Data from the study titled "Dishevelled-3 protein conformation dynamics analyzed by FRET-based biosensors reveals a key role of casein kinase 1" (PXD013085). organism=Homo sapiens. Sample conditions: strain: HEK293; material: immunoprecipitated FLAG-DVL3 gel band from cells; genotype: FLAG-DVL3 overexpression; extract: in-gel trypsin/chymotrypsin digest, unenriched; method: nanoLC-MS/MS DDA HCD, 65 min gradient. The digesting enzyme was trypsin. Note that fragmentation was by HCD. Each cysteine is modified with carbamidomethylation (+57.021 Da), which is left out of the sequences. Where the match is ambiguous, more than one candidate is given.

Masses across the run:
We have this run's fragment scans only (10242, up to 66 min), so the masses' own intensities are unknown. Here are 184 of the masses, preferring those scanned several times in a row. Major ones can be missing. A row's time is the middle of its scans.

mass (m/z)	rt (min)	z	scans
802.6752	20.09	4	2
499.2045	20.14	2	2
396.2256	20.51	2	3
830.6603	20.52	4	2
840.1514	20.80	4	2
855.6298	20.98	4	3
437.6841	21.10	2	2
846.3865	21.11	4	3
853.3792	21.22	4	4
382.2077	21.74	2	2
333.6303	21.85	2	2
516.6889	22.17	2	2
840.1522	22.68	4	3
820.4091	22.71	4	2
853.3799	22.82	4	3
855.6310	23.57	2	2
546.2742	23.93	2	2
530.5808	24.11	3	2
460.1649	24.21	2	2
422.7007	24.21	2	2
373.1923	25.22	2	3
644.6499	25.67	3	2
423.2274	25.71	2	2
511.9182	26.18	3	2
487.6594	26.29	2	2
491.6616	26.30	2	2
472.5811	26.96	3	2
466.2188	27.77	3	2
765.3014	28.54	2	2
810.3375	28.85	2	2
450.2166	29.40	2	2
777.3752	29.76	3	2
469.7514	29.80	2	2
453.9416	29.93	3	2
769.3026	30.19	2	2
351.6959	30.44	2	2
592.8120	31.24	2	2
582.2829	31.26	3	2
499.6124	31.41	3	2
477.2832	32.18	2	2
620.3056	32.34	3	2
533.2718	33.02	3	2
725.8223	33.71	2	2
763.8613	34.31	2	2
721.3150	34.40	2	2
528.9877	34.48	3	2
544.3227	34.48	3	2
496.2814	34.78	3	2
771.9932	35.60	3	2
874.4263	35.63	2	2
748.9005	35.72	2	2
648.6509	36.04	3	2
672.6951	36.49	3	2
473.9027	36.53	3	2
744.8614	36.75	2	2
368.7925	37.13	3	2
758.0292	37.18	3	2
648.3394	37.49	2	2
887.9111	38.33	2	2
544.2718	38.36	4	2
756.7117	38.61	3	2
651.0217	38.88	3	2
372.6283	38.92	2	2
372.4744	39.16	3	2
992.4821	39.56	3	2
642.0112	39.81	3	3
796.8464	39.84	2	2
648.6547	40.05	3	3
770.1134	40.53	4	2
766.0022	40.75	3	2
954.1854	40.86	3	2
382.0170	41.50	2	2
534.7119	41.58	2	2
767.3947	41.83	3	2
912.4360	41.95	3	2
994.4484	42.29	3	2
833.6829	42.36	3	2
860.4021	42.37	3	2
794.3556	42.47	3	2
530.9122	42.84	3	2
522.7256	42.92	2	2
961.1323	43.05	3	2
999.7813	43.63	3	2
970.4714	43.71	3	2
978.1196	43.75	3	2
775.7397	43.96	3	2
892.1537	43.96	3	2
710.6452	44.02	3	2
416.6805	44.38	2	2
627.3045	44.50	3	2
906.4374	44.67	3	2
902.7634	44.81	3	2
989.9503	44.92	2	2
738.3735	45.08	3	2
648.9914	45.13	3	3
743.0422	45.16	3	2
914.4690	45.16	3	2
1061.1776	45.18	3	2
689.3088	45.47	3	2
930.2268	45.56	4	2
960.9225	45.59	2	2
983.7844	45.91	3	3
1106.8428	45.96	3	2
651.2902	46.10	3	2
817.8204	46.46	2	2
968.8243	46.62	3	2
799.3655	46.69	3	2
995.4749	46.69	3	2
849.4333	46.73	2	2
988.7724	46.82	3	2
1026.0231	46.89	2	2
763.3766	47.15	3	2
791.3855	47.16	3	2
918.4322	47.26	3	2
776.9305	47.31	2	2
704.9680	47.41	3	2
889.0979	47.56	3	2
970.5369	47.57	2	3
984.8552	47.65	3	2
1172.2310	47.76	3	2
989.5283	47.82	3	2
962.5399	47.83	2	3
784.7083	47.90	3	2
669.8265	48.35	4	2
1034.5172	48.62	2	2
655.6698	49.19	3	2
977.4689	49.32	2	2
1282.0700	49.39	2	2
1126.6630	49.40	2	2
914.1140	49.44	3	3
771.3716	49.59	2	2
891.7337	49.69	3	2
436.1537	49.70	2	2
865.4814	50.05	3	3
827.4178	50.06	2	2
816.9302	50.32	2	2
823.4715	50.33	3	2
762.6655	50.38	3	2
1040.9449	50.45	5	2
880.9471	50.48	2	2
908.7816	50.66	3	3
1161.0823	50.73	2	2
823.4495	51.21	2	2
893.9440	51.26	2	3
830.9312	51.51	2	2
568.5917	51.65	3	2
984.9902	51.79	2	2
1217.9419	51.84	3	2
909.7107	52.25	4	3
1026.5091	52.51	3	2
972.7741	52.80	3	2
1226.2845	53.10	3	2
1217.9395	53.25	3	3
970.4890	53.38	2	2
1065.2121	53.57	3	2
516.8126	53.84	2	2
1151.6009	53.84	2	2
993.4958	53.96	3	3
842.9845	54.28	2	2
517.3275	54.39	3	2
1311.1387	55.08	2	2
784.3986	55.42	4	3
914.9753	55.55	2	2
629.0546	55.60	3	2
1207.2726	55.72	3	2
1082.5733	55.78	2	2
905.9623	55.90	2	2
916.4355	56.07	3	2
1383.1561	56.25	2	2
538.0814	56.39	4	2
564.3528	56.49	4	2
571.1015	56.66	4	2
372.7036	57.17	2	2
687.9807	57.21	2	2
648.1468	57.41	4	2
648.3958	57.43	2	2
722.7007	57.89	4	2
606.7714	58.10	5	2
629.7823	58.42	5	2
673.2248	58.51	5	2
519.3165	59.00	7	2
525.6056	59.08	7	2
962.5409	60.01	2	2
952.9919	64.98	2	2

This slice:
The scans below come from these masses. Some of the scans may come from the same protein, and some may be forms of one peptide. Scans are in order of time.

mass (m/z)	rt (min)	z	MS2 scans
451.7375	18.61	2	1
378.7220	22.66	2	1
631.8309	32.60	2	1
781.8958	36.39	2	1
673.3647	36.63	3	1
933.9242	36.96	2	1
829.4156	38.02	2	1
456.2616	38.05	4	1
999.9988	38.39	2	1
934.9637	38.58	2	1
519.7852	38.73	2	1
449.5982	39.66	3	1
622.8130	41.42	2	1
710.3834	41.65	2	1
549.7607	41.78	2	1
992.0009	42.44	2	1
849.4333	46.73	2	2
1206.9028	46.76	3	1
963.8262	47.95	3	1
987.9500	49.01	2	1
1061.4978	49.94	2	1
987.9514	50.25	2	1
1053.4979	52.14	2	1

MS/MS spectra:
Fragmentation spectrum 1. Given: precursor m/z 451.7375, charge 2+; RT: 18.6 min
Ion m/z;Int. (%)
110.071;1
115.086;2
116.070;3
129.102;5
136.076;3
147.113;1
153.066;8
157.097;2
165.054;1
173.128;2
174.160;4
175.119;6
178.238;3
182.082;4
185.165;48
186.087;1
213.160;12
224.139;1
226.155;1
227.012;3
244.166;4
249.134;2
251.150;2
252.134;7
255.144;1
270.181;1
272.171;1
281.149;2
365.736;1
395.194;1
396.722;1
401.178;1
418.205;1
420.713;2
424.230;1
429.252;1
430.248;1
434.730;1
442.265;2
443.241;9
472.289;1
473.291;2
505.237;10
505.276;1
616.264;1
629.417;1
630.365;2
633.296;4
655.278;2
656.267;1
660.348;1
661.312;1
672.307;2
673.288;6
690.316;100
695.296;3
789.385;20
Interpreted peaks: 175.12 = y_1; 418.21 = y_3; 505.24 = y_4; 633.30 = y_5; 690.32 = y_6; 789.39 = y_7; 395.19 = y_7^2+; 213.16 = b_2; 270.18 = b_3; 401.18 = y_3-NH3; 616.26 = y_5-NH3; 672.31 = y_6-H2O; 673.29 = y_6-NH3; 185.17 = a_2; 129.10 = int(VG-CO); 157.10 = int(VG); 186.09 = int(GQ)
Match: IVGQSNER
Match confidence: near certain, 99%
Source protein: Segment polarity protein dishevelled homolog DVL-3 (DVL3, Q92997) (or a close relative)

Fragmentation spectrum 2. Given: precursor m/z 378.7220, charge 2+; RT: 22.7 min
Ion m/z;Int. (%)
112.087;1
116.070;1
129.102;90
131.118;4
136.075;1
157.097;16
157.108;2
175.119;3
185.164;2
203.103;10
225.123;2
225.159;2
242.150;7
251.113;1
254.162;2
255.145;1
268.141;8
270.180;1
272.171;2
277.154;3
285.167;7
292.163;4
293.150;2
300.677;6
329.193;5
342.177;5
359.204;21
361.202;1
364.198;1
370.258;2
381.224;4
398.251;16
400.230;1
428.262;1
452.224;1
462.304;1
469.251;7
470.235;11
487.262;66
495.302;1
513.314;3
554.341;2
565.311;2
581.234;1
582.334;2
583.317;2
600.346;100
Interpreted peaks: 203.10 = y_2; 359.20 = y_3; 487.26 = y_4; 600.35 = y_5; 300.68 = y_5^2+; 157.10 = b_2; 270.18 = b_3; 554.34 = b_5; 342.18 = y_3-NH3; 469.25 = y_4-H2O; 470.24 = y_4-NH3; 582.33 = y_5-H2O; 583.32 = y_5-NH3; 292.16 = y_5-NH3^2+; 129.10 = a_2; 242.15 = int(LQ); 254.16 = int(RP); 285.17 = int(QR); 398.25 = int(LQR); 495.30 = int(LQRP); 112.09 = R-NH3 immonium
Match: GVLQRPS
Match confidence: very likely, 95%
Source protein: Segment polarity protein dishevelled homolog DVL-3 (DVL3, Q92997)

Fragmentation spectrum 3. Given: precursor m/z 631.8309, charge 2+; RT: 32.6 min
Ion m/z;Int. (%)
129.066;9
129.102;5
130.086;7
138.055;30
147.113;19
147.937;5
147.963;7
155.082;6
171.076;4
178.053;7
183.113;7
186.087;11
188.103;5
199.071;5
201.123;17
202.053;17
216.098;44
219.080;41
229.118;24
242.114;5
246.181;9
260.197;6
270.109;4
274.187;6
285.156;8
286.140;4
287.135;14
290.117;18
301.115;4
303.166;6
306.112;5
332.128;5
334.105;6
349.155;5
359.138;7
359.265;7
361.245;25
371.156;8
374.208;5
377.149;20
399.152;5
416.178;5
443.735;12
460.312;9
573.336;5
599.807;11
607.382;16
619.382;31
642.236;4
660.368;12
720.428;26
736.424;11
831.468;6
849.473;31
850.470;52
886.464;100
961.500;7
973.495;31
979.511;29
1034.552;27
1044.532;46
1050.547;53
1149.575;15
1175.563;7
Interpreted peaks: 147.11 = y_1; 246.18 = y_2; 359.27 = y_3; 619.38 = y_5; 720.43 = y_6; 849.47 = y_7; 1034.55 = y_9; 1149.58 = y_10; 229.12 = b_2; 286.14 = b_3; 129.10 = y_1-H2O; 130.09 = y_1-NH3; 831.47 = y_7-H2O; 201.12 = a_2; 301.12 = int(DGQ); 374.21 = int(PYL); 416.18 = int(GQET)
Match: LDGQETPYLVK
Match confidence: very likely, 90%
Source protein: Segment polarity protein dishevelled homolog DVL-3 (DVL3, Q92997)

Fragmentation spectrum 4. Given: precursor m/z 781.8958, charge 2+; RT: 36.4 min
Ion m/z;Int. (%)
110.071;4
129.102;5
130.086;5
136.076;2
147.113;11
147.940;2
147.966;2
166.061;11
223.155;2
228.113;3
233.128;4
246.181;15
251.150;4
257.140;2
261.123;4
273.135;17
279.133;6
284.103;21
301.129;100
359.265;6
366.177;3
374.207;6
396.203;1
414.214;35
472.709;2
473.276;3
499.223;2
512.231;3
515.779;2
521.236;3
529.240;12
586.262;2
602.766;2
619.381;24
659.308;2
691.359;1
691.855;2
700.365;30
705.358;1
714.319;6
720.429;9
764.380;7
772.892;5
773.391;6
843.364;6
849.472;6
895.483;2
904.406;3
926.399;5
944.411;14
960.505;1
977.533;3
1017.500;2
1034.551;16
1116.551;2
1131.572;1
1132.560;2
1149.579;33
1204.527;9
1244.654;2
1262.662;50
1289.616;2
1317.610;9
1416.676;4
Compared with scan 3, the neutral mass is about 300.13 Da heavier. Recurring here: scan 3's y_1, y_2, y_3, y_5, y_6, y_7, y_9 and y_10. Shifted by that mass: that scan's b_2 to 529.24 (b_4 here), b_3 to 586.26 (b_5 here).
Interpreted peaks: 147.11 = y_1; 246.18 = y_2; 359.27 = y_3; 619.38 = y_5; 720.43 = y_6; 849.47 = y_7; 977.53 = y_8; 1034.55 = y_9; 1149.58 = y_10; 1262.66 = y_11; 700.37 = y_12^2+; 301.13 = b_2; 414.21 = b_3; 529.24 = b_4; 586.26 = b_5; 714.32 = b_6; 843.36 = b_7; 944.41 = b_8; 472.71 = b_8^2+; 521.24 = b_9^2+; 1204.53 = b_10; 602.77 = b_10^2+; 1317.61 = b_11; 659.31 = b_11^2+; 1416.68 = b_12; 129.10 = y_1-H2O; 130.09 = y_1-NH3; 960.51 = y_8-NH3; 1131.57 = y_10-H2O; 1132.56 = y_10-NH3; 1244.65 = y_11-H2O; 691.36 = y_12-H2O^2+; 691.86 = y_12-NH3^2+; 396.20 = b_3-H2O; 926.40 = b_8-H2O; 512.23 = b_9-H2O^2+; 273.14 = a_2; 1289.62 = a_11; 772.89 = precursor-H2O^2+; 223.16 = int(HL-CO); 233.13 = int(PY-CO); 251.15 = int(HL); 261.12 = int(PY); 366.18 = int(HLD); 374.21 = int(PYL); 473.28 = int(PYLV); 110.07 = H immonium; 136.08 = Y immonium; 773.39 = precursor-H2O^2+ iso1
Match: YHLDGQETPYLVK
Match confidence: near certain, 99%
Source protein: Segment polarity protein dishevelled homolog DVL-3 (DVL3, Q92997)

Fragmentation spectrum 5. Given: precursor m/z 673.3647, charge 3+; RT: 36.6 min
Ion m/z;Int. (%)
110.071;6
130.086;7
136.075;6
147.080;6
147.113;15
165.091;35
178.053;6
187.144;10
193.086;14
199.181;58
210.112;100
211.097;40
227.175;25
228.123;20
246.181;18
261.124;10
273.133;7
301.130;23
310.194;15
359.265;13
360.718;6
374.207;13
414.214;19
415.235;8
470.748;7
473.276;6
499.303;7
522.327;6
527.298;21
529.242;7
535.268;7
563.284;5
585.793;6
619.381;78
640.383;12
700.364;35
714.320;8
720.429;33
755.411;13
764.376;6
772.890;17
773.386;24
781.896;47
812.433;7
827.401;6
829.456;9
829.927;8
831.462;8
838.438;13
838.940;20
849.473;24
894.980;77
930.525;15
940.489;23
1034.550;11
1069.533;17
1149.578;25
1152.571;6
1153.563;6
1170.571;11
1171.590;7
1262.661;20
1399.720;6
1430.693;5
Relative to scan 4, this peptide measures about 455.30 Da heavier. The peaks in common include scan 4's y_1, y_2, y_3, y_6, y_7, y_9, y_10 and y_11. Shifted by that mass, divided by the ion's charge: that scan's b_8 to 1399.72 (b_12 here), b_8^2+ to 700.36 (b_12^2+ here).
Interpreted peaks: 147.11 = y_1; 246.18 = y_2; 359.27 = y_3; 522.33 = y_4; 720.43 = y_6; 360.72 = y_6^2+; 849.47 = y_7; 1034.55 = y_9; 1149.58 = y_10; 1262.66 = y_11; 781.90 = y_13^2+; 838.44 = y_14^2+; 894.98 = y_15^2+; 619.38 = b_5; 310.19 = b_5^2+; 1399.72 = b_12; 700.36 = b_12^2+; 130.09 = y_1-NH3; 831.46 = y_7-H2O; 772.89 = y_13-H2O^2+; 773.39 = y_13-NH3^2+; 829.93 = y_14-NH3^2+; 199.18 = int(II-CO); 227.18 = int(II); 261.12 = int(PY); 273.13 = int(YH-CO); 301.13 = int(YH); 374.21 = int(PYL); 414.21 = int(IYH); 473.28 = int(PYLV); 527.30 = int(IIYH); 529.24 = int(YHLD); 110.07 = H immonium; 136.08 = Y immonium; 838.94 = y_14^2+ iso1
Match: TKIIYHLDGQETPYLVK
Match confidence: very likely, 90%
Source protein: Segment polarity protein dishevelled homolog DVL-3 (DVL3, Q92997)

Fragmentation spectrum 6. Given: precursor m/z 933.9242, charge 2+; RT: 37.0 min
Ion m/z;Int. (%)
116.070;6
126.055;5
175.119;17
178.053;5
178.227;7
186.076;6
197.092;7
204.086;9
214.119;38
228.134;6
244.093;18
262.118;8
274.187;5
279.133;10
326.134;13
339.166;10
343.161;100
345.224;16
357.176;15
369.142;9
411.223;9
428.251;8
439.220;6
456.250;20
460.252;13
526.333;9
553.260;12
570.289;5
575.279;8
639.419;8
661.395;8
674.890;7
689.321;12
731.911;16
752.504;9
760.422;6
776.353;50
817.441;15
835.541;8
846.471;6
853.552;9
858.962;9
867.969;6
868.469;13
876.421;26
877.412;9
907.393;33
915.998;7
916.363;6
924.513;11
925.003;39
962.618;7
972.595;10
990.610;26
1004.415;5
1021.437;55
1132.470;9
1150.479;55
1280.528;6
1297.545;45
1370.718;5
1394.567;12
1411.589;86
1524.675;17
Interpreted peaks: 175.12 = y_1; 274.19 = y_2; 345.22 = y_3; 460.25 = y_4; 575.28 = y_5; 689.32 = y_6; 776.35 = y_7; 907.39 = y_8; 1021.44 = y_9; 1150.48 = y_10; 1297.55 = y_11; 1411.59 = y_12; 1524.68 = y_13; 214.12 = b_2; 343.16 = b_3; 456.25 = b_4; 570.29 = b_5; 1004.42 = y_9-NH3; 1132.47 = y_10-H2O; 1280.53 = y_11-NH3; 1394.57 = y_12-NH3; 197.09 = b_2-NH3; 326.13 = b_3-NH3; 439.22 = b_4-NH3; 553.26 = b_5-NH3; 428.25 = a_4; 228.13 = int(IN); 244.09 = int(NE); 262.12 = int(NF); 339.17 = int(NEI-H2O); 357.18 = int(NEI)
Match: VNEINFENMSNDDAVR
Match confidence: very likely, 90%
Source protein: Segment polarity protein dishevelled homolog DVL-3 (DVL3, Q92997)

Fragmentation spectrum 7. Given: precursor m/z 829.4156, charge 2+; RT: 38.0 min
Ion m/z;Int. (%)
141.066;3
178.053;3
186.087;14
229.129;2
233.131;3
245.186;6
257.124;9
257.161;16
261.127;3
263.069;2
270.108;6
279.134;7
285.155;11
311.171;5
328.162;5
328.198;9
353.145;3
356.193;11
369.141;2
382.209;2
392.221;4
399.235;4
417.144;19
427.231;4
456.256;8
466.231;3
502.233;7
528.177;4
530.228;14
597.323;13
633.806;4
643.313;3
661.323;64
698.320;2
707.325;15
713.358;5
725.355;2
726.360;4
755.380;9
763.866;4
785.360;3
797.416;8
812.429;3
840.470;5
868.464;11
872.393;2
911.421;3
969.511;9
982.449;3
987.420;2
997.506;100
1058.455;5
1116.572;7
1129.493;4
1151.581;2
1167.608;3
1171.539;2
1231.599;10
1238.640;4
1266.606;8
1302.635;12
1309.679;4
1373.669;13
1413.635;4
Interpreted peaks: 245.19 = y_2; 392.22 = y_3; 661.32 = y_6; 1116.57 = y_10; 1231.60 = y_11; 1302.64 = y_12; 1373.67 = y_13; 186.09 = b_3; 285.16 = b_4; 356.19 = b_5; 427.23 = b_6; 755.38 = b_9; 868.46 = b_10; 997.51 = b_11; 1151.58 = b_13; 1266.61 = b_14; 633.81 = b_14^2+; 1413.64 = b_15; 707.33 = b_15^2+; 763.87 = b_16^2+; 597.32 = y_6-CH4SO; 643.31 = y_6-H2O; 1167.61 = y_11-CH4SO; 1238.64 = y_12-CH4SO; 1309.68 = y_13-CH4SO; 698.32 = b_15-H2O^2+; 257.16 = a_4; 328.20 = a_5; 399.24 = a_6; 840.47 = a_10; 969.51 = a_11; 797.42 = precursor-CH4SO^2+; 233.13 = int(M(ox)L-CO); 261.13 = int(M(ox)L); 263.07 = int(DM(ox)); 270.11 = int(PGD); 417.14 = int(PGDM(ox)); 456.26 = int(GRIE); 530.23 = int(PGDM(ox)L)
Match: GGAVAADGRIEPGDM(ox)LL
Match confidence: near certain, 99%
Source protein: Segment polarity protein dishevelled homolog DVL-3 (DVL3, Q92997) (or a close relative)

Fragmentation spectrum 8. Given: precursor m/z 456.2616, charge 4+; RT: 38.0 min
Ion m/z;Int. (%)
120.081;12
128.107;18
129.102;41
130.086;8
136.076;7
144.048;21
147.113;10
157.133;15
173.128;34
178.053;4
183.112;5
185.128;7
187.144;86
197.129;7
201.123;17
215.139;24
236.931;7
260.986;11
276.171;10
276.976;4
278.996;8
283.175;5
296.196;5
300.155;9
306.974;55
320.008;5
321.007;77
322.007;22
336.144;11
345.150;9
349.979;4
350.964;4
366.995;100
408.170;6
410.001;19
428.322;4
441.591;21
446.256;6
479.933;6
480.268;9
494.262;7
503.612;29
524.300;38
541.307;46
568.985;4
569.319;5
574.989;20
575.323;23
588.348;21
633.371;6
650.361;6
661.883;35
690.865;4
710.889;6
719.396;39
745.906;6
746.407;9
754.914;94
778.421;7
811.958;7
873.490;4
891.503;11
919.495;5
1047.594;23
Interpreted peaks: 147.11 = y_1; 494.26 = y_4; 650.36 = y_5; 778.42 = y_6; 891.50 = y_7; 446.26 = y_7^2+; 1047.59 = y_9; 524.30 = y_9^2+; 588.35 = y_10^2+; 661.88 = y_11^2+; 441.59 = y_11^3+; 719.40 = y_12^2+; 479.93 = y_12^3+; 754.91 = y_13^2+; 503.61 = y_13^3+; 541.31 = y_14^3+; 574.99 = y_15^3+; 201.12 = b_2; 129.10 = y_1-H2O; 130.09 = y_1-NH3; 873.49 = y_7-H2O; 710.89 = y_12-NH3^2+; 745.91 = y_13-H2O^2+; 746.41 = y_13-NH3^2+; 183.11 = b_2-H2O; 296.20 = b_3-H2O; 173.13 = a_2; 157.13 = int(LA-CO); 185.13 = int(LA); 187.14 = int(TL-CO); 197.13 = int(TL-H2O); 215.14 = int(TL); 276.17 = int(FK); 300.16 = int(LAD); 120.08 = F immonium; 136.08 = Y immonium; 480.27 = y_12^3+ iso1; 575.32 = y_15^3+ iso1
Match: VTLADFKGVLQRPSYK
Match confidence: near certain, 99%
Source protein: Segment polarity protein dishevelled homolog DVL-3 (DVL3, Q92997)

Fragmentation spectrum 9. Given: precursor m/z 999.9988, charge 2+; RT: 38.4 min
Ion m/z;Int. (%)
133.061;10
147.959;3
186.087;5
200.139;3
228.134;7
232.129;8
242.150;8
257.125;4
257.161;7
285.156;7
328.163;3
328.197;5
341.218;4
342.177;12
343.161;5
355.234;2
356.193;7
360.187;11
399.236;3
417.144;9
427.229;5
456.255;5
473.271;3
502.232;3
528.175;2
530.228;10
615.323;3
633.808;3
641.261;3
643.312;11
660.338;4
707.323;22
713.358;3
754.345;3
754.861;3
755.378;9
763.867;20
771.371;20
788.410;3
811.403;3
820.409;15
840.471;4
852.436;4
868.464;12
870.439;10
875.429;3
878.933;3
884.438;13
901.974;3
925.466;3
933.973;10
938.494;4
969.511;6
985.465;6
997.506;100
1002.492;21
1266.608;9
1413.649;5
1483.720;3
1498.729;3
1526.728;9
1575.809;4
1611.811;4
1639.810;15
Compared with scan 7, this peptide measures about 341.17 Da heavier. The peaks in common include that scan's b_9, b_10, b_11, b_14, b_14^2+, b_15, b_15^2+ and b_16^2+. Moved by the same mass: scan 7's y_6 to 1002.49 (y_9 here).
Interpreted peaks: 133.06 = y_1; 232.13 = y_2; 360.19 = y_3; 473.27 = y_4; 1002.49 = y_9; 186.09 = b_3; 285.16 = b_4; 356.19 = b_5; 427.23 = b_6; 755.38 = b_9; 868.46 = b_10; 997.51 = b_11; 1266.61 = b_14; 633.81 = b_14^2+; 1413.65 = b_15; 707.32 = b_15^2+; 1526.73 = b_16; 763.87 = b_16^2+; 1639.81 = b_17; 820.41 = b_17^2+; 884.44 = b_18^2+; 933.97 = b_19^2+; 342.18 = y_3-H2O; 343.16 = y_3-NH3; 938.49 = y_9-CH4SO; 985.47 = y_9-NH3; 754.86 = b_16-H2O^2+; 1575.81 = b_17-CH4SO; 811.40 = b_17-H2O^2+; 875.43 = b_18-H2O^2+; 925.47 = b_19-NH3^2+; 257.16 = a_4; 328.20 = a_5; 399.24 = a_6; 840.47 = a_10; 969.51 = a_11; 1498.73 = a_16; 1611.81 = a_17; 200.14 = int(QV-CO); 228.13 = int(QV); 242.15 = int(LQ); 341.22 = int(LQV); 355.23 = int(LLQ); 417.14 = int(PGDM(ox)); 456.26 = int(GRIE); 530.23 = int(PGDM(ox)L); 643.31 = int(PGDM(ox)LL)
Match: GGAVAADGRIEPGDM(ox)LLQVN
Match confidence: near certain, 99%
Source protein: Segment polarity protein dishevelled homolog DVL-3 (DVL3, Q92997) (or a close relative)

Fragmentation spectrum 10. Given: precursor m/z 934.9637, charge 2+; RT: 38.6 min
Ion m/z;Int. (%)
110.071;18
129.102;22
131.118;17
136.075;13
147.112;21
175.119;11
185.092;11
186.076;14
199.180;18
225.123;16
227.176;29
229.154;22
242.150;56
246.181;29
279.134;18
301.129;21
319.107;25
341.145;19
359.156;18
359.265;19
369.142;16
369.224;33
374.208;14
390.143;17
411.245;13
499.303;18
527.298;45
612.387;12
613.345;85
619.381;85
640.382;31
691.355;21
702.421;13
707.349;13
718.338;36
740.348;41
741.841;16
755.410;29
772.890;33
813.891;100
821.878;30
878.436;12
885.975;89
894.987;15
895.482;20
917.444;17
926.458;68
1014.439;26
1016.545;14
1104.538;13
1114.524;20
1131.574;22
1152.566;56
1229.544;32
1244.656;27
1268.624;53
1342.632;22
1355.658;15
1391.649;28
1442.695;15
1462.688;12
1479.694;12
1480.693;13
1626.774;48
Compared with scan 5, the neutral mass is about 149.16 Da lighter. Recurring here: scan 5's y_1, y_2 and y_3.
Interpreted peaks: 147.11 = y_1; 246.18 = y_2; 359.27 = y_3; 619.38 = y_5; 1114.52 = y_9; 1229.54 = y_10; 1342.63 = y_11; 1479.69 = y_12; 740.35 = y_12^2+; 821.88 = y_13^2+; 227.18 = b_2; 527.30 = b_4; 640.38 = b_5; 755.41 = b_6; 129.10 = y_1-H2O; 229.15 = y_2-NH3; 702.42 = y_6-H3PO4; 1016.55 = y_9-H3PO4; 1131.57 = y_10-H3PO4; 1244.66 = y_11-H3PO4; 691.36 = y_12-H3PO4^2+; 772.89 = y_13-H3PO4^2+; 1152.57 = b_10-H3PO4; 199.18 = a_2; 499.30 = a_4; 612.39 = a_5; 885.98 = precursor-H3PO4^2+; 926.46 = precursor-NH3^2+; 301.13 = int(YH); 374.21 = int(PYL); 110.07 = H immonium; 136.08 = Y immonium; 1480.69 = y_12 iso1
Match: IIYHLDGQET(ph)PYLVK
Match confidence: near certain, 99%
Source protein: Segment polarity protein dishevelled homolog DVL-3 (DVL3, Q92997)

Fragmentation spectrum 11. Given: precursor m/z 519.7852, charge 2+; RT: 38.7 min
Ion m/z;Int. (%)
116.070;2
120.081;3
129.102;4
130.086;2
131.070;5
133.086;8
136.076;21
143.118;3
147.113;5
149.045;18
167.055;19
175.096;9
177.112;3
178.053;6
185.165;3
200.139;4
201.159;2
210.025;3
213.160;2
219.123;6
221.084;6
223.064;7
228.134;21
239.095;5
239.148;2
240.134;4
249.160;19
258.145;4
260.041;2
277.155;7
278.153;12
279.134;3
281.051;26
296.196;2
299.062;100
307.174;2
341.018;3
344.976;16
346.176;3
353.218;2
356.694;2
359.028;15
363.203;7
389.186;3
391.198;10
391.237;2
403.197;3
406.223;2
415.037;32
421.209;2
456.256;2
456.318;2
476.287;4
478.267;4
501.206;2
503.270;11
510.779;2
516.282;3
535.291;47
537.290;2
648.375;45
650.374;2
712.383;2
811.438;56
Interpreted peaks: 147.11 = y_1; 278.15 = y_2; 391.24 = y_3; 478.27 = y_4; 535.29 = y_5; 648.38 = y_6; 811.44 = y_7; 406.22 = y_7^2+; 228.13 = b_3; 391.20 = b_4; 129.10 = y_1-H2O; 130.09 = y_1-NH3; 200.14 = a_3; 363.20 = a_4; 510.78 = precursor-H2O^2+; 240.13 = int(IGS-H2O); 258.15 = int(IGS); 389.19 = int(GSIM); 421.21 = int(YIGS); 136.08 = Y immonium
Match: GGIYIGSIMK
Match confidence: near certain, 99%
Source protein: Segment polarity protein dishevelled homolog DVL-3 (DVL3, Q92997) (or a close relative)

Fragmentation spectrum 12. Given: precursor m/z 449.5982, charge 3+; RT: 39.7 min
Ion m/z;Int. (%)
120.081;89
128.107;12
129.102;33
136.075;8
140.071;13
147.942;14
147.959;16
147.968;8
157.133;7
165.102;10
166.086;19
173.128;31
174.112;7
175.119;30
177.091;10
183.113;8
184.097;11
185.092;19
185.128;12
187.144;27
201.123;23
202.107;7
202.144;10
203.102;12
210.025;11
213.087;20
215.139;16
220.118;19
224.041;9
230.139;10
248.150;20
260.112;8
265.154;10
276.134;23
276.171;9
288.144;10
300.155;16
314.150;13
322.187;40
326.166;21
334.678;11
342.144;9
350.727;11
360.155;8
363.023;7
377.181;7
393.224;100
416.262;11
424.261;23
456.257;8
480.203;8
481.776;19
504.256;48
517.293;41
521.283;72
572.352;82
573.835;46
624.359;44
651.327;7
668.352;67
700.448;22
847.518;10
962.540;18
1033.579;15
Relative to scan 8, the neutral mass is about 475.24 Da lighter. Recurring here: scan 8's b_2. Moved by the same mass, divided by the ion's charge: that scan's y_5 to 175.12 (y_1 here), y_7 to 416.26 (y_3 here), y_9 to 572.35 (y_5 here), y_10^2+ to 350.73 (y_6^2+ here), y_11^2+ to 424.26 (y_7^2+ here).
Interpreted peaks: 175.12 = y_1; 416.26 = y_3; 572.35 = y_5; 700.45 = y_6; 350.73 = y_6^2+; 847.52 = y_7; 424.26 = y_7^2+; 962.54 = y_8; 481.78 = y_8^2+; 1033.58 = y_9; 517.29 = y_9^2+; 573.84 = y_10^2+; 624.36 = y_11^2+; 201.12 = b_2; 183.11 = b_2-H2O; 173.13 = a_2; 300.16 = int(LAD); 120.08 = F immonium
Match: VTLADFKGVLQR
Match confidence: near certain, 99%
Source protein: Segment polarity protein dishevelled homolog DVL-3 (DVL3, Q92997)

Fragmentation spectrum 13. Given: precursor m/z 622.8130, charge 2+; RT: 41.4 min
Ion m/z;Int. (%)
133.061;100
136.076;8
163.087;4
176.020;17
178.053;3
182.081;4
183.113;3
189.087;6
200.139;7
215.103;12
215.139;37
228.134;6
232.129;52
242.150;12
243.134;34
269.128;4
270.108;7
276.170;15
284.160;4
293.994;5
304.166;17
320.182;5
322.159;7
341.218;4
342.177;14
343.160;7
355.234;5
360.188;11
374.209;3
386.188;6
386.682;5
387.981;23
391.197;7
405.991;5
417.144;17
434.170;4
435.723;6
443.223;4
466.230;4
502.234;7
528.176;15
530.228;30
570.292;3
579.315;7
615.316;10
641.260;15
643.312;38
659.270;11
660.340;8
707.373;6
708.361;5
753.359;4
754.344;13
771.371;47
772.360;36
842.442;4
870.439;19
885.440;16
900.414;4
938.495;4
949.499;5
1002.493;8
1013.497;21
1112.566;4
Against scan 9, this peptide measures about 754.37 Da lighter. The peaks in common include that scan's y_1, y_2, y_3 and y_9. Moved by the same mass: that scan's b_11 to 243.13 (b_2 here), b_15 to 659.27 (b_6 here), b_16 to 772.36 (b_7 here), b_17 to 885.44 (b_8 here).
Interpreted peaks: 133.06 = y_1; 232.13 = y_2; 360.19 = y_3; 1002.49 = y_9; 243.13 = b_2; 659.27 = b_6; 772.36 = b_7; 885.44 = b_8; 1013.50 = b_9; 1112.57 = b_10; 215.10 = y_2-NH3; 342.18 = y_3-H2O; 343.16 = y_3-NH3; 938.50 = y_9-CH4SO; 641.26 = b_6-H2O; 708.36 = b_7-CH4SO; 754.34 = b_7-H2O; 949.50 = b_9-CH4SO; 215.14 = a_2; 200.14 = int(QV-CO); 228.13 = int(QV); 242.15 = int(LQ); 270.11 = int(PGD); 341.22 = int(LQV); 355.23 = int(LLQ); 374.21 = int(M(ox)LL); 417.14 = int(PGDM(ox)); 530.23 = int(PGDM(ox)L); 643.31 = int(PGDM(ox)LL)
Match: IEPGDM(ox)LLQVN
Match confidence: likely, 80%
Runners-up: IEP(ox)GDMLLQVN [long shot, 15%]
The doubt is over which residue is modified.
Source protein: Segment polarity protein dishevelled homolog DVL-3 (DVL3, Q92997) (or a close relative)

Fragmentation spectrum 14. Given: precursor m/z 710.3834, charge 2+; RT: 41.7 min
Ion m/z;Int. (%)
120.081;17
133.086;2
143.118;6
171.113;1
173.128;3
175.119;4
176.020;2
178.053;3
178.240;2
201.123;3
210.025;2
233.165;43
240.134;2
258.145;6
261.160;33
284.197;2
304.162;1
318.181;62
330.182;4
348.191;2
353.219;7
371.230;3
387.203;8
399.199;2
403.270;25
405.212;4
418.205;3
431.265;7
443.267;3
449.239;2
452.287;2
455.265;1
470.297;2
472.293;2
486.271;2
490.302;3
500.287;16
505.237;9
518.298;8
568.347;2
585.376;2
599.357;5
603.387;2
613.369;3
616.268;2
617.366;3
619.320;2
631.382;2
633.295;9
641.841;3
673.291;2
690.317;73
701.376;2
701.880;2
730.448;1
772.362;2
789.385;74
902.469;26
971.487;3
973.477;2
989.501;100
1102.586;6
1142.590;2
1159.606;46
Relative to scan 1, this peptide measures about 517.29 Da heavier. Recurring here: that scan's y_1, y_3, y_4, y_5, y_6 and y_7. Shifted by that mass: that scan's b_2 to 730.45 (b_7 here).
Interpreted peaks: 175.12 = y_1; 304.16 = y_2; 418.21 = y_3; 505.24 = y_4; 633.30 = y_5; 690.32 = y_6; 789.39 = y_7; 902.47 = y_8; 989.50 = y_9; 1102.59 = y_10; 1159.61 = y_11; 261.16 = b_2; 318.18 = b_3; 431.27 = b_4; 518.30 = b_5; 631.38 = b_6; 730.45 = b_7; 616.27 = y_5-NH3; 673.29 = y_6-NH3; 772.36 = y_7-NH3; 971.49 = y_9-H2O; 1142.59 = y_11-NH3; 500.29 = b_5-H2O; 613.37 = b_6-H2O; 233.17 = a_2; 403.27 = a_4; 490.30 = a_5; 603.39 = a_6; 701.38 = precursor-H2O^2+; 143.12 = int(LG-CO); 171.11 = int(LG); 173.13 = int(IS-CO); 201.12 = int(IS); 240.13 = int(GIS-H2O); 258.15 = int(GIS); 284.20 = int(LGI); 371.23 = int(LGIS); 120.08 = F immonium; 701.88 = precursor-H2O^2+ iso1
Match: FLGISIVGQSNER
Match confidence: near certain, 99%
Source protein: Segment polarity protein dishevelled homolog DVL-3 (DVL3, Q92997) (or a close relative)

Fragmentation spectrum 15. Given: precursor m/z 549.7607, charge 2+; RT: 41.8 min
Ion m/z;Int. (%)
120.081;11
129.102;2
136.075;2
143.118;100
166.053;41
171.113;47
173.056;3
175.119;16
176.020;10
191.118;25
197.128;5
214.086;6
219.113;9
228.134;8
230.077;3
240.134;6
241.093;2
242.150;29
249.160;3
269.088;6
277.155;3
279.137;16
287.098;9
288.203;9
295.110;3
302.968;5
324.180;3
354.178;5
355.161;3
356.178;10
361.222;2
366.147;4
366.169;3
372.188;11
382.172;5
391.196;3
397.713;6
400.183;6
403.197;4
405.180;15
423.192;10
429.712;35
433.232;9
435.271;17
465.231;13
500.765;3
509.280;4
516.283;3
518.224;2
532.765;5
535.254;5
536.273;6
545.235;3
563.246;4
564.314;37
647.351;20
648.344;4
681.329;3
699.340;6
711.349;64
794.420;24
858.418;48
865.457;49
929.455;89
Interpreted peaks: 166.05 = y_1; 279.14 = y_2; 366.17 = y_3; 423.19 = y_4; 536.27 = y_5; 699.34 = y_6; 173.06 = b_2; 230.08 = b_3; 287.10 = b_4; 400.18 = b_5; 563.25 = b_6; 405.18 = y_4-H2O; 681.33 = y_6-H2O; 269.09 = b_4-H2O; 382.17 = b_5-H2O; 545.24 = b_6-H2O; 372.19 = a_5; 535.25 = a_6; 136.08 = Y immonium
Match: GDGGIYIGSIM(ox)
Match confidence: near certain, 99%
Source protein: Segment polarity protein dishevelled homolog DVL-3 (DVL3, Q92997) (or a close relative)

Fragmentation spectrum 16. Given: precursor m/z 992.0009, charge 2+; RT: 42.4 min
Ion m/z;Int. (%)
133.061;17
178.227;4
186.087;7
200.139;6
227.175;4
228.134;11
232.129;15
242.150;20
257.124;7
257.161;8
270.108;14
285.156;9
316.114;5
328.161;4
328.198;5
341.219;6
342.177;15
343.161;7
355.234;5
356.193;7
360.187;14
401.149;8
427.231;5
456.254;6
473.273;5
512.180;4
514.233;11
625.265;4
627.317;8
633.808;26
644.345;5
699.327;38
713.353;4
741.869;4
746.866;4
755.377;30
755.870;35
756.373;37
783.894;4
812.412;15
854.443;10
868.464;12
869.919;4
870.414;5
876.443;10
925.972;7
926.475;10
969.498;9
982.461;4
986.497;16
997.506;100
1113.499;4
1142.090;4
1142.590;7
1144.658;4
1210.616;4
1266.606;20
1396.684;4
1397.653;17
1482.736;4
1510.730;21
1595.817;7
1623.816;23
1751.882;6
Relative to scan 9, this peptide measures about 16.00 Da lighter. Shared peaks include scan 9's b_10, b_11, b_14, b_14^2+, y_1, y_2, y_3 and y_4. Moved by the same mass, divided by the ion's charge: scan 9's b_15 to 1397.65, b_15^2+ to 699.33, b_16 to 1510.73, b_16^2+ to 755.87, b_17 to 1623.82.
Interpreted peaks: 133.06 = y_1; 232.13 = y_2; 360.19 = y_3; 473.27 = y_4; 986.50 = y_9; 186.09 = b_3; 285.16 = b_4; 356.19 = b_5; 427.23 = b_6; 755.38 = b_9; 868.46 = b_10; 997.51 = b_11; 1266.61 = b_14; 633.81 = b_14^2+; 1397.65 = b_15; 699.33 = b_15^2+; 1510.73 = b_16; 755.87 = b_16^2+; 1623.82 = b_17; 812.41 = b_17^2+; 1751.88 = b_18; 876.44 = b_18^2+; 925.97 = b_19^2+; 342.18 = y_3-H2O; 343.16 = y_3-NH3; 1210.62 = y_11-H2O; 926.48 = y_18-NH3^2+; 746.87 = b_16-H2O^2+; 257.16 = a_4; 328.20 = a_5; 1482.74 = a_16; 1595.82 = a_17; 200.14 = int(QV-CO); 227.18 = int(LL); 228.13 = int(QV); 242.15 = int(LQ); 270.11 = int(PGD); 341.22 = int(LQV); 355.23 = int(LLQ); 401.15 = int(PGDM); 456.25 = int(GRIE); 514.23 = int(PGDML); 627.32 = int(PGDMLL); 756.37 = b_16^2+ iso1
Match: GGAVAADGRIEPGDMLLQVN
Match confidence: near certain, 99%
Source protein: Segment polarity protein dishevelled homolog DVL-3 (DVL3, Q92997) (or a close relative)

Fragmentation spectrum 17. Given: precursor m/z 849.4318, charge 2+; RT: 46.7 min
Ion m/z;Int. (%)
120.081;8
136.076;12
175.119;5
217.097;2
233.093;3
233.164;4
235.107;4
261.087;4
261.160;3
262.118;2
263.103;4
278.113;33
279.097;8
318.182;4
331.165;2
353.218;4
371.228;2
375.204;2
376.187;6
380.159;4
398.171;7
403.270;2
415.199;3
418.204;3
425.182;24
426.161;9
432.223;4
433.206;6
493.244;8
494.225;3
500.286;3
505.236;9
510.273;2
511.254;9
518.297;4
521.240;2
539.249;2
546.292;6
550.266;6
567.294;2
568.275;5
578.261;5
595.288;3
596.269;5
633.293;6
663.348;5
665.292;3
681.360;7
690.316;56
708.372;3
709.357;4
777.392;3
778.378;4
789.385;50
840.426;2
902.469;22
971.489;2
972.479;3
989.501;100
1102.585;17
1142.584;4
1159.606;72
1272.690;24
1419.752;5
Interpreted peaks: 175.12 = y_1; 418.20 = y_3; 505.24 = y_4; 633.29 = y_5; 690.32 = y_6; 789.39 = y_7; 902.47 = y_8; 989.50 = y_9; 1102.59 = y_10; 1159.61 = y_11; 1272.69 = y_12; 1419.75 = y_13; 278.11 = b_2; 425.18 = b_3; 595.29 = b_5; 708.37 = b_6; 971.49 = y_9-H2O; 972.48 = y_9-NH3; 1142.58 = y_11-NH3; 261.09 = b_2-NH3; 521.24 = b_4-NH3; 578.26 = b_5-NH3; 777.39 = b_7-H2O; 778.38 = b_7-NH3; 567.29 = a_5; 840.43 = precursor-NH3^2+; 233.16 = int(FL-CO); 261.16 = int(FL); 262.12 = int(NF); 318.18 = int(FLG); 371.23 = int(LGIS); 375.20 = int(NFL); 432.22 = int(NFLG); 120.08 = F immonium; 136.08 = Y immonium
Match: YNFLGISIVGQSNER via the M+1 peak
Match confidence: toss-up, 55%
Runners-up: YN(deam)FLGISIVGQSNER [long shot, 35%]
A deamidated peptide is hard to tell from a heavier isotope of the unmodified one.
Source protein: Segment polarity protein dishevelled homolog DVL-3 (DVL3, Q92997) (or a close relative)

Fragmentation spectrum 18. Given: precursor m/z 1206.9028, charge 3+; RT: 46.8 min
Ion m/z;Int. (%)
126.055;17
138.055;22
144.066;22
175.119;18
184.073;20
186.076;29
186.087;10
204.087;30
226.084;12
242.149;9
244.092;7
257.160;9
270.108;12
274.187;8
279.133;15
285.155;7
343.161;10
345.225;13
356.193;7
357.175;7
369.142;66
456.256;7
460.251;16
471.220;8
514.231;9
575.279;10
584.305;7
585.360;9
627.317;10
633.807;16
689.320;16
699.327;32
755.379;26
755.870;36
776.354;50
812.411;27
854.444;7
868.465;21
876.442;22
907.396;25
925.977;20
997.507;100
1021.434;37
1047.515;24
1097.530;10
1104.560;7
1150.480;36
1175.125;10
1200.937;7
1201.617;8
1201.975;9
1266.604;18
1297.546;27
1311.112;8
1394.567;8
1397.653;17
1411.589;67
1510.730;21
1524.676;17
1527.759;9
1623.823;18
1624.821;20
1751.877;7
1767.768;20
Interpreted peaks: 175.12 = y_1; 274.19 = y_2; 345.23 = y_3; 460.25 = y_4; 575.28 = y_5; 689.32 = y_6; 776.35 = y_7; 907.40 = y_8; 1021.43 = y_9; 1150.48 = y_10; 1297.55 = y_11; 1411.59 = y_12; 1524.68 = y_13; 1767.77 = y_15; 1311.11 = y_23^2+; 186.09 = b_3; 285.16 = b_4; 356.19 = b_5; 755.38 = b_9; 868.47 = b_10; 997.51 = b_11; 1266.60 = b_14; 633.81 = b_14^2+; 1397.65 = b_15; 699.33 = b_15^2+; 1510.73 = b_16; 755.87 = b_16^2+; 1623.82 = b_17; 812.41 = b_17^2+; 1751.88 = b_18; 876.44 = b_18^2+; 925.98 = b_19^2+; 1047.52 = b_21^2+; 257.16 = y_2-NH3; 1394.57 = y_12-NH3; 226.08 = int(NE-H2O); 242.15 = int(LQ); 244.09 = int(NE); 270.11 = int(PGD); 343.16 = int(VNE); 357.18 = int(NEI); 456.26 = int(GRIE); 471.22 = int(QVNE); 514.23 = int(PGDML); 627.32 = int(PGDMLL); 1624.82 = b_17 iso1
Match: GGAVAADGRIEPGDMLLQVNEINFENMSNDDAVR via the M+1 peak
Match confidence: near certain, 98%
Source protein: Segment polarity protein dishevelled homolog DVL-3 (DVL3, Q92997)

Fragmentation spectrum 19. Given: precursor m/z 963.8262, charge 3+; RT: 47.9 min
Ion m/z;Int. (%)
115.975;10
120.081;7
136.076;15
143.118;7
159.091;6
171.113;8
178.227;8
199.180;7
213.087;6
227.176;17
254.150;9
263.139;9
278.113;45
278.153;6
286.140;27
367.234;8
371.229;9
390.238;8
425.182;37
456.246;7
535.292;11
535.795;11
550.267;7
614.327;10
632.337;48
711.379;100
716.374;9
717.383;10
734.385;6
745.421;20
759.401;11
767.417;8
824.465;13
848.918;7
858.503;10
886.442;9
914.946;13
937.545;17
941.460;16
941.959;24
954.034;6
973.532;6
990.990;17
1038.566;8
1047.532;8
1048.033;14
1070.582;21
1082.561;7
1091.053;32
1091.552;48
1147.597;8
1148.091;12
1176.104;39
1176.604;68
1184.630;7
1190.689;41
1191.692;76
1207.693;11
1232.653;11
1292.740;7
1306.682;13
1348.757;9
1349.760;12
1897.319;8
Interpreted peaks: 278.15 = y_2; 535.29 = y_5; 1038.57 = y_10; 848.92 = y_16^2+; 941.46 = y_18^2+; 990.99 = y_19^2+; 1047.53 = y_20^2+; 1091.05 = y_21^2+; 1147.60 = y_22^2+; 1176.10 = y_23^2+; 1232.65 = y_24^2+; 278.11 = b_2; 425.18 = b_3; 371.23 = int(LGIS); 390.24 = int(IYI); 120.08 = F immonium; 136.08 = Y immonium; 941.96 = y_18^2+ iso1; 1048.03 = y_20^2+ iso1; 1091.55 = y_21^2+ iso1; 1148.09 = y_22^2+ iso1; 1176.60 = y_23^2+ iso1
Match: YNFLGISIVGQSNERGDGGIYIGSIMK via the M+1 peak
Match confidence: very likely, 90%
Source protein: Segment polarity protein dishevelled homolog DVL-3 (DVL3, Q92997) (or a close relative)

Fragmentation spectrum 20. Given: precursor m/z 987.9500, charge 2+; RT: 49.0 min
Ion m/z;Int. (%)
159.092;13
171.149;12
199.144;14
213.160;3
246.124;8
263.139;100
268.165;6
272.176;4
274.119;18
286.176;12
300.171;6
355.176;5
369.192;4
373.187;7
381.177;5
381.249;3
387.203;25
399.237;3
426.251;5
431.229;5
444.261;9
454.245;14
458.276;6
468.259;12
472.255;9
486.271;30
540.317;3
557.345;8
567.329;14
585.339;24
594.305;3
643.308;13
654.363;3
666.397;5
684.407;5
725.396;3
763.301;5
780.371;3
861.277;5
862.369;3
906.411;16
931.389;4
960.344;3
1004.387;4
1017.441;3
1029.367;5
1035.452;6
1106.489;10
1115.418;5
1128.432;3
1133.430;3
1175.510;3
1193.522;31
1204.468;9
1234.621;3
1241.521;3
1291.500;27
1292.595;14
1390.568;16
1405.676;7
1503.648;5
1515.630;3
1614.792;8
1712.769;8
Interpreted peaks: 263.14 = y_2; 431.23 = y_4; 643.31 = y_6; 780.37 = y_7; 1004.39 = y_9; 1133.43 = y_10; 1204.47 = y_11; 1291.50 = y_12; 1390.57 = y_13; 1503.65 = y_14; 199.14 = b_2; 286.18 = b_3; 472.26 = b_4; 585.34 = b_5; 684.41 = b_6; 1712.77 = b_16; 906.41 = y_9-H3PO4; 1035.45 = y_10-H3PO4; 1115.42 = y_10-H2O; 1106.49 = y_11-H3PO4; 1193.52 = y_12-H3PO4; 1292.60 = y_13-H3PO4; 1405.68 = y_14-H3PO4; 268.17 = b_3-H2O; 454.25 = b_4-H2O; 567.33 = b_5-H2O; 666.40 = b_6-H2O; 1234.62 = b_12-H3PO4; 1614.79 = b_16-H3PO4; 171.15 = a_2; 444.26 = a_4; 557.35 = a_5; 213.16 = int(LV); 246.12 = int(SW-CO); 272.18 = int(WL-CO); 274.12 = int(SW); 300.17 = int(WL); 355.18 = int(VSW-H2O); 369.19 = int(SWL-H2O); 373.19 = int(VSW); 381.18 = int(PDPA); 387.20 = int(SWL); 399.24 = int(WLV); 486.27 = int(VSWL); 159.09 = W immonium
Match: VVSWLVSAEGS(ph)HPDPAPF
Match confidence: near certain, 99%
Source protein: Segment polarity protein dishevelled homolog DVL-3 (DVL3, Q92997)

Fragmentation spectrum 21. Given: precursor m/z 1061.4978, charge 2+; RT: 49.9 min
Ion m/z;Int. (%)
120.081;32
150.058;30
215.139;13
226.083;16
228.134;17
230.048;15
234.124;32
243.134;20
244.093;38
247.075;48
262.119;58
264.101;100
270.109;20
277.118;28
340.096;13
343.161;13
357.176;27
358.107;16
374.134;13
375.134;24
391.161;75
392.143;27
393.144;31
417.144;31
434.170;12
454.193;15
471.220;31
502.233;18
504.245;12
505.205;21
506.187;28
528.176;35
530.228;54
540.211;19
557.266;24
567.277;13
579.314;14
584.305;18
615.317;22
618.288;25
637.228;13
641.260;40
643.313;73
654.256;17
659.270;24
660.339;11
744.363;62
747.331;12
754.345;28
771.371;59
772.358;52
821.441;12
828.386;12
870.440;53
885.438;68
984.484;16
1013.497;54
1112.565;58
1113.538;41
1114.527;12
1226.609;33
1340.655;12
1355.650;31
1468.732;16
Interpreted peaks: 150.06 = y_1; 264.10 = y_2; 393.14 = y_3; 540.21 = y_4; 654.26 = y_5; 243.13 = b_2; 659.27 = b_6; 772.36 = b_7; 885.44 = b_8; 1013.50 = b_9; 1112.57 = b_10; 1226.61 = b_11; 1355.65 = b_12; 1468.73 = b_13; 247.08 = y_2-NH3; 375.13 = y_3-H2O; 637.23 = y_5-NH3; 641.26 = b_6-H2O; 754.35 = b_7-H2O; 821.44 = b_8-CH4SO; 215.14 = a_2; 744.36 = a_7; 270.11 = int(PGD); 343.16 = int(VNE); 357.18 = int(NEI); 391.16 = int(NFE); 417.14 = int(PGDM(ox)); 471.22 = int(QVNE); 504.25 = int(EINF); 505.21 = int(NFEN); 530.23 = int(PGDM(ox)L); 643.31 = int(PGDM(ox)LL); 120.08 = F immonium
Match: IEPGDM(ox)LLQVNEINFENM
Match confidence: very likely, 85%
Runners-up: IEP(ox)GDMLLQVNEINFENM [long shot, 10%]
The doubt is over which residue is modified.
Source protein: Segment polarity protein dishevelled homolog DVL-3 (DVL3, Q92997)

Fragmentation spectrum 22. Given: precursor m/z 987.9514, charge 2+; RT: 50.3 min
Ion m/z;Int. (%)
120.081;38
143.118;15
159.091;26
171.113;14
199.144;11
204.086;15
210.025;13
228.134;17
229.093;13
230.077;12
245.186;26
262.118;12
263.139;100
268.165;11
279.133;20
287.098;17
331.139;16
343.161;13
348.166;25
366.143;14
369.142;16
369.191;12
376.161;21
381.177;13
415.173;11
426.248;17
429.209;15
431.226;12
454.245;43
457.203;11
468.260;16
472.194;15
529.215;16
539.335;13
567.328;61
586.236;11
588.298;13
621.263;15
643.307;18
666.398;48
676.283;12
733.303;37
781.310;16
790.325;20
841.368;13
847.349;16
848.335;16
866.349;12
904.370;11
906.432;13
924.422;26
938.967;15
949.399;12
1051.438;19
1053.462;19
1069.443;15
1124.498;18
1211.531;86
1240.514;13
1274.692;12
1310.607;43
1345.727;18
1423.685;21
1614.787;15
The same precursor as scan 20. A modification may sit on another residue here, which would move the fragments between the two sites. Shared peaks include that scan's b_2, y_2, y_4 and y_6.
Interpreted peaks: 263.14 = y_2; 431.23 = y_4; 643.31 = y_6; 924.42 = y_9; 1053.46 = y_10; 1124.50 = y_11; 1211.53 = y_12; 1310.61 = y_13; 1423.69 = y_14; 199.14 = b_2; 366.14 = b_3; 268.17 = b_3-H3PO4; 454.25 = b_4-H3PO4; 567.33 = b_5-H3PO4; 666.40 = b_6-H3PO4; 1614.79 = b_16-H3PO4; 938.97 = precursor-H3PO4^2+; 381.18 = int(PDPA); 120.08 = F immonium; 159.09 = W immonium
Match: VVS(ph)WLVSAEGSHPDPAPF
Match confidence: near certain, 99%
Source protein: Segment polarity protein dishevelled homolog DVL-3 (DVL3, Q92997)

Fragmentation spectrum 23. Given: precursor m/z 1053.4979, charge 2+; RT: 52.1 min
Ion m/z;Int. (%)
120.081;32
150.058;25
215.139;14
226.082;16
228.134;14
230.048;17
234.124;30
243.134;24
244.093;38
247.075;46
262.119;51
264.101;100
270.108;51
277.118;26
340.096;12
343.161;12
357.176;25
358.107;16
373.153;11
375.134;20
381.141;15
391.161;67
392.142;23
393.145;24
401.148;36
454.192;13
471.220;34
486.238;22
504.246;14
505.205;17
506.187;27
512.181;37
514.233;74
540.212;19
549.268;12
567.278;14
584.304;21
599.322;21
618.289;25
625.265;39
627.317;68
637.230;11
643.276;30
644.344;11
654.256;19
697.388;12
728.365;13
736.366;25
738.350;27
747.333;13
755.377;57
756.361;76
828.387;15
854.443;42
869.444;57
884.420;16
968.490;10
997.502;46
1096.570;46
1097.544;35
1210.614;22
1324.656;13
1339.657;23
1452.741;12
Against scan 21, the neutral mass is about 16.00 Da lighter. The peaks in common include scan 21's b_2, y_1, y_2, y_3, y_4 and y_5. Shifted by that mass: that scan's b_6 to 643.28, b_7 to 756.36, b_8 to 869.44, b_9 to 997.50, b_10 to 1096.57.
Interpreted peaks: 150.06 = y_1; 264.10 = y_2; 393.15 = y_3; 540.21 = y_4; 654.26 = y_5; 243.13 = b_2; 643.28 = b_6; 756.36 = b_7; 869.44 = b_8; 997.50 = b_9; 1096.57 = b_10; 1210.61 = b_11; 1339.66 = b_12; 1452.74 = b_13; 247.08 = y_2-NH3; 375.13 = y_3-H2O; 637.23 = y_5-NH3; 625.27 = b_6-H2O; 738.35 = b_7-H2O; 215.14 = a_2; 728.37 = a_7; 270.11 = int(PGD); 343.16 = int(VNE); 357.18 = int(NEI); 373.15 = int(NFE-H2O); 391.16 = int(NFE); 401.15 = int(PGDM); 471.22 = int(QVNE); 504.25 = int(EINF); 505.21 = int(NFEN); 514.23 = int(PGDML); 627.32 = int(PGDMLL); 120.08 = F immonium
Match: IEPGDMLLQVNEINFENM
Match confidence: near certain, 99%
Source protein: Segment polarity protein dishevelled homolog DVL-3 (DVL3, Q92997)

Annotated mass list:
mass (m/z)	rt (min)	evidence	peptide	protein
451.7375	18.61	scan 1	IVGQSNER	DVL3 (or a close relative)
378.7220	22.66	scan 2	GVLQRPS	DVL3
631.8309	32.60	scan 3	LDGQETPYLVK	DVL3
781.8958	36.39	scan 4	YHLDGQETPYLVK	DVL3
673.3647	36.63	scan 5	TKIIYHLDGQETPYLVK	DVL3
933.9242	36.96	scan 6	VNEINFENMSNDDAVR	DVL3
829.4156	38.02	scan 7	GGAVAADGRIEPGDM(ox)LL	DVL3 (or a close relative)
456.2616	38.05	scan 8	VTLADFKGVLQRPSYK	DVL3
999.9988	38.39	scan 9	GGAVAADGRIEPGDM(ox)LLQVN	DVL3 (or a close relative)
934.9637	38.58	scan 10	IIYHLDGQET(ph)PYLVK	DVL3
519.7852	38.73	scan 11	GGIYIGSIMK	DVL3 (or a close relative)
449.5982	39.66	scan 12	VTLADFKGVLQR	DVL3
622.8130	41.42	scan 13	IEPGDM(ox)LLQVN (site uncertain)	DVL3 (or a close relative)
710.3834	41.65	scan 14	FLGISIVGQSNER	DVL3 (or a close relative)
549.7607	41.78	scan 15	GDGGIYIGSIM(ox)	DVL3 (or a close relative)
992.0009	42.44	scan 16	GGAVAADGRIEPGDMLLQVN	DVL3 (or a close relative)
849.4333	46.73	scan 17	YNFLGISIVGQSNER via the M+1 peak (uncertain)	DVL3 (or a close relative)
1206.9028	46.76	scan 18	GGAVAADGRIEPGDMLLQVNEINFENMSNDDAVR via the M+1 peak	DVL3
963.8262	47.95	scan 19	YNFLGISIVGQSNERGDGGIYIGSIMK via the M+1 peak	DVL3 (or a close relative)
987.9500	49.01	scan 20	VVSWLVSAEGS(ph)HPDPAPF	DVL3
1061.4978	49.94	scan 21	IEPGDM(ox)LLQVNEINFENM (site uncertain)	DVL3
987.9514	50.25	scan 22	VVS(ph)WLVSAEGSHPDPAPF	DVL3
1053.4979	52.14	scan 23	IEPGDMLLQVNEINFENM	DVL3

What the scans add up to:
- Scans 1, 2, 3, 4, 5, 6, 7, 8, 9, 10, 11, 12, 13, 14, 15, 16, 17, 18, 19, 20, 21, 22 and 23: 20 peptides of Segment polarity protein dishevelled homolog DVL-3 (DVL3, Q92997). These scans cover residues 4-20, 28-43, 74-91 and 257-317 of its 716 residues. 9 of the peptides could also come from a close relative.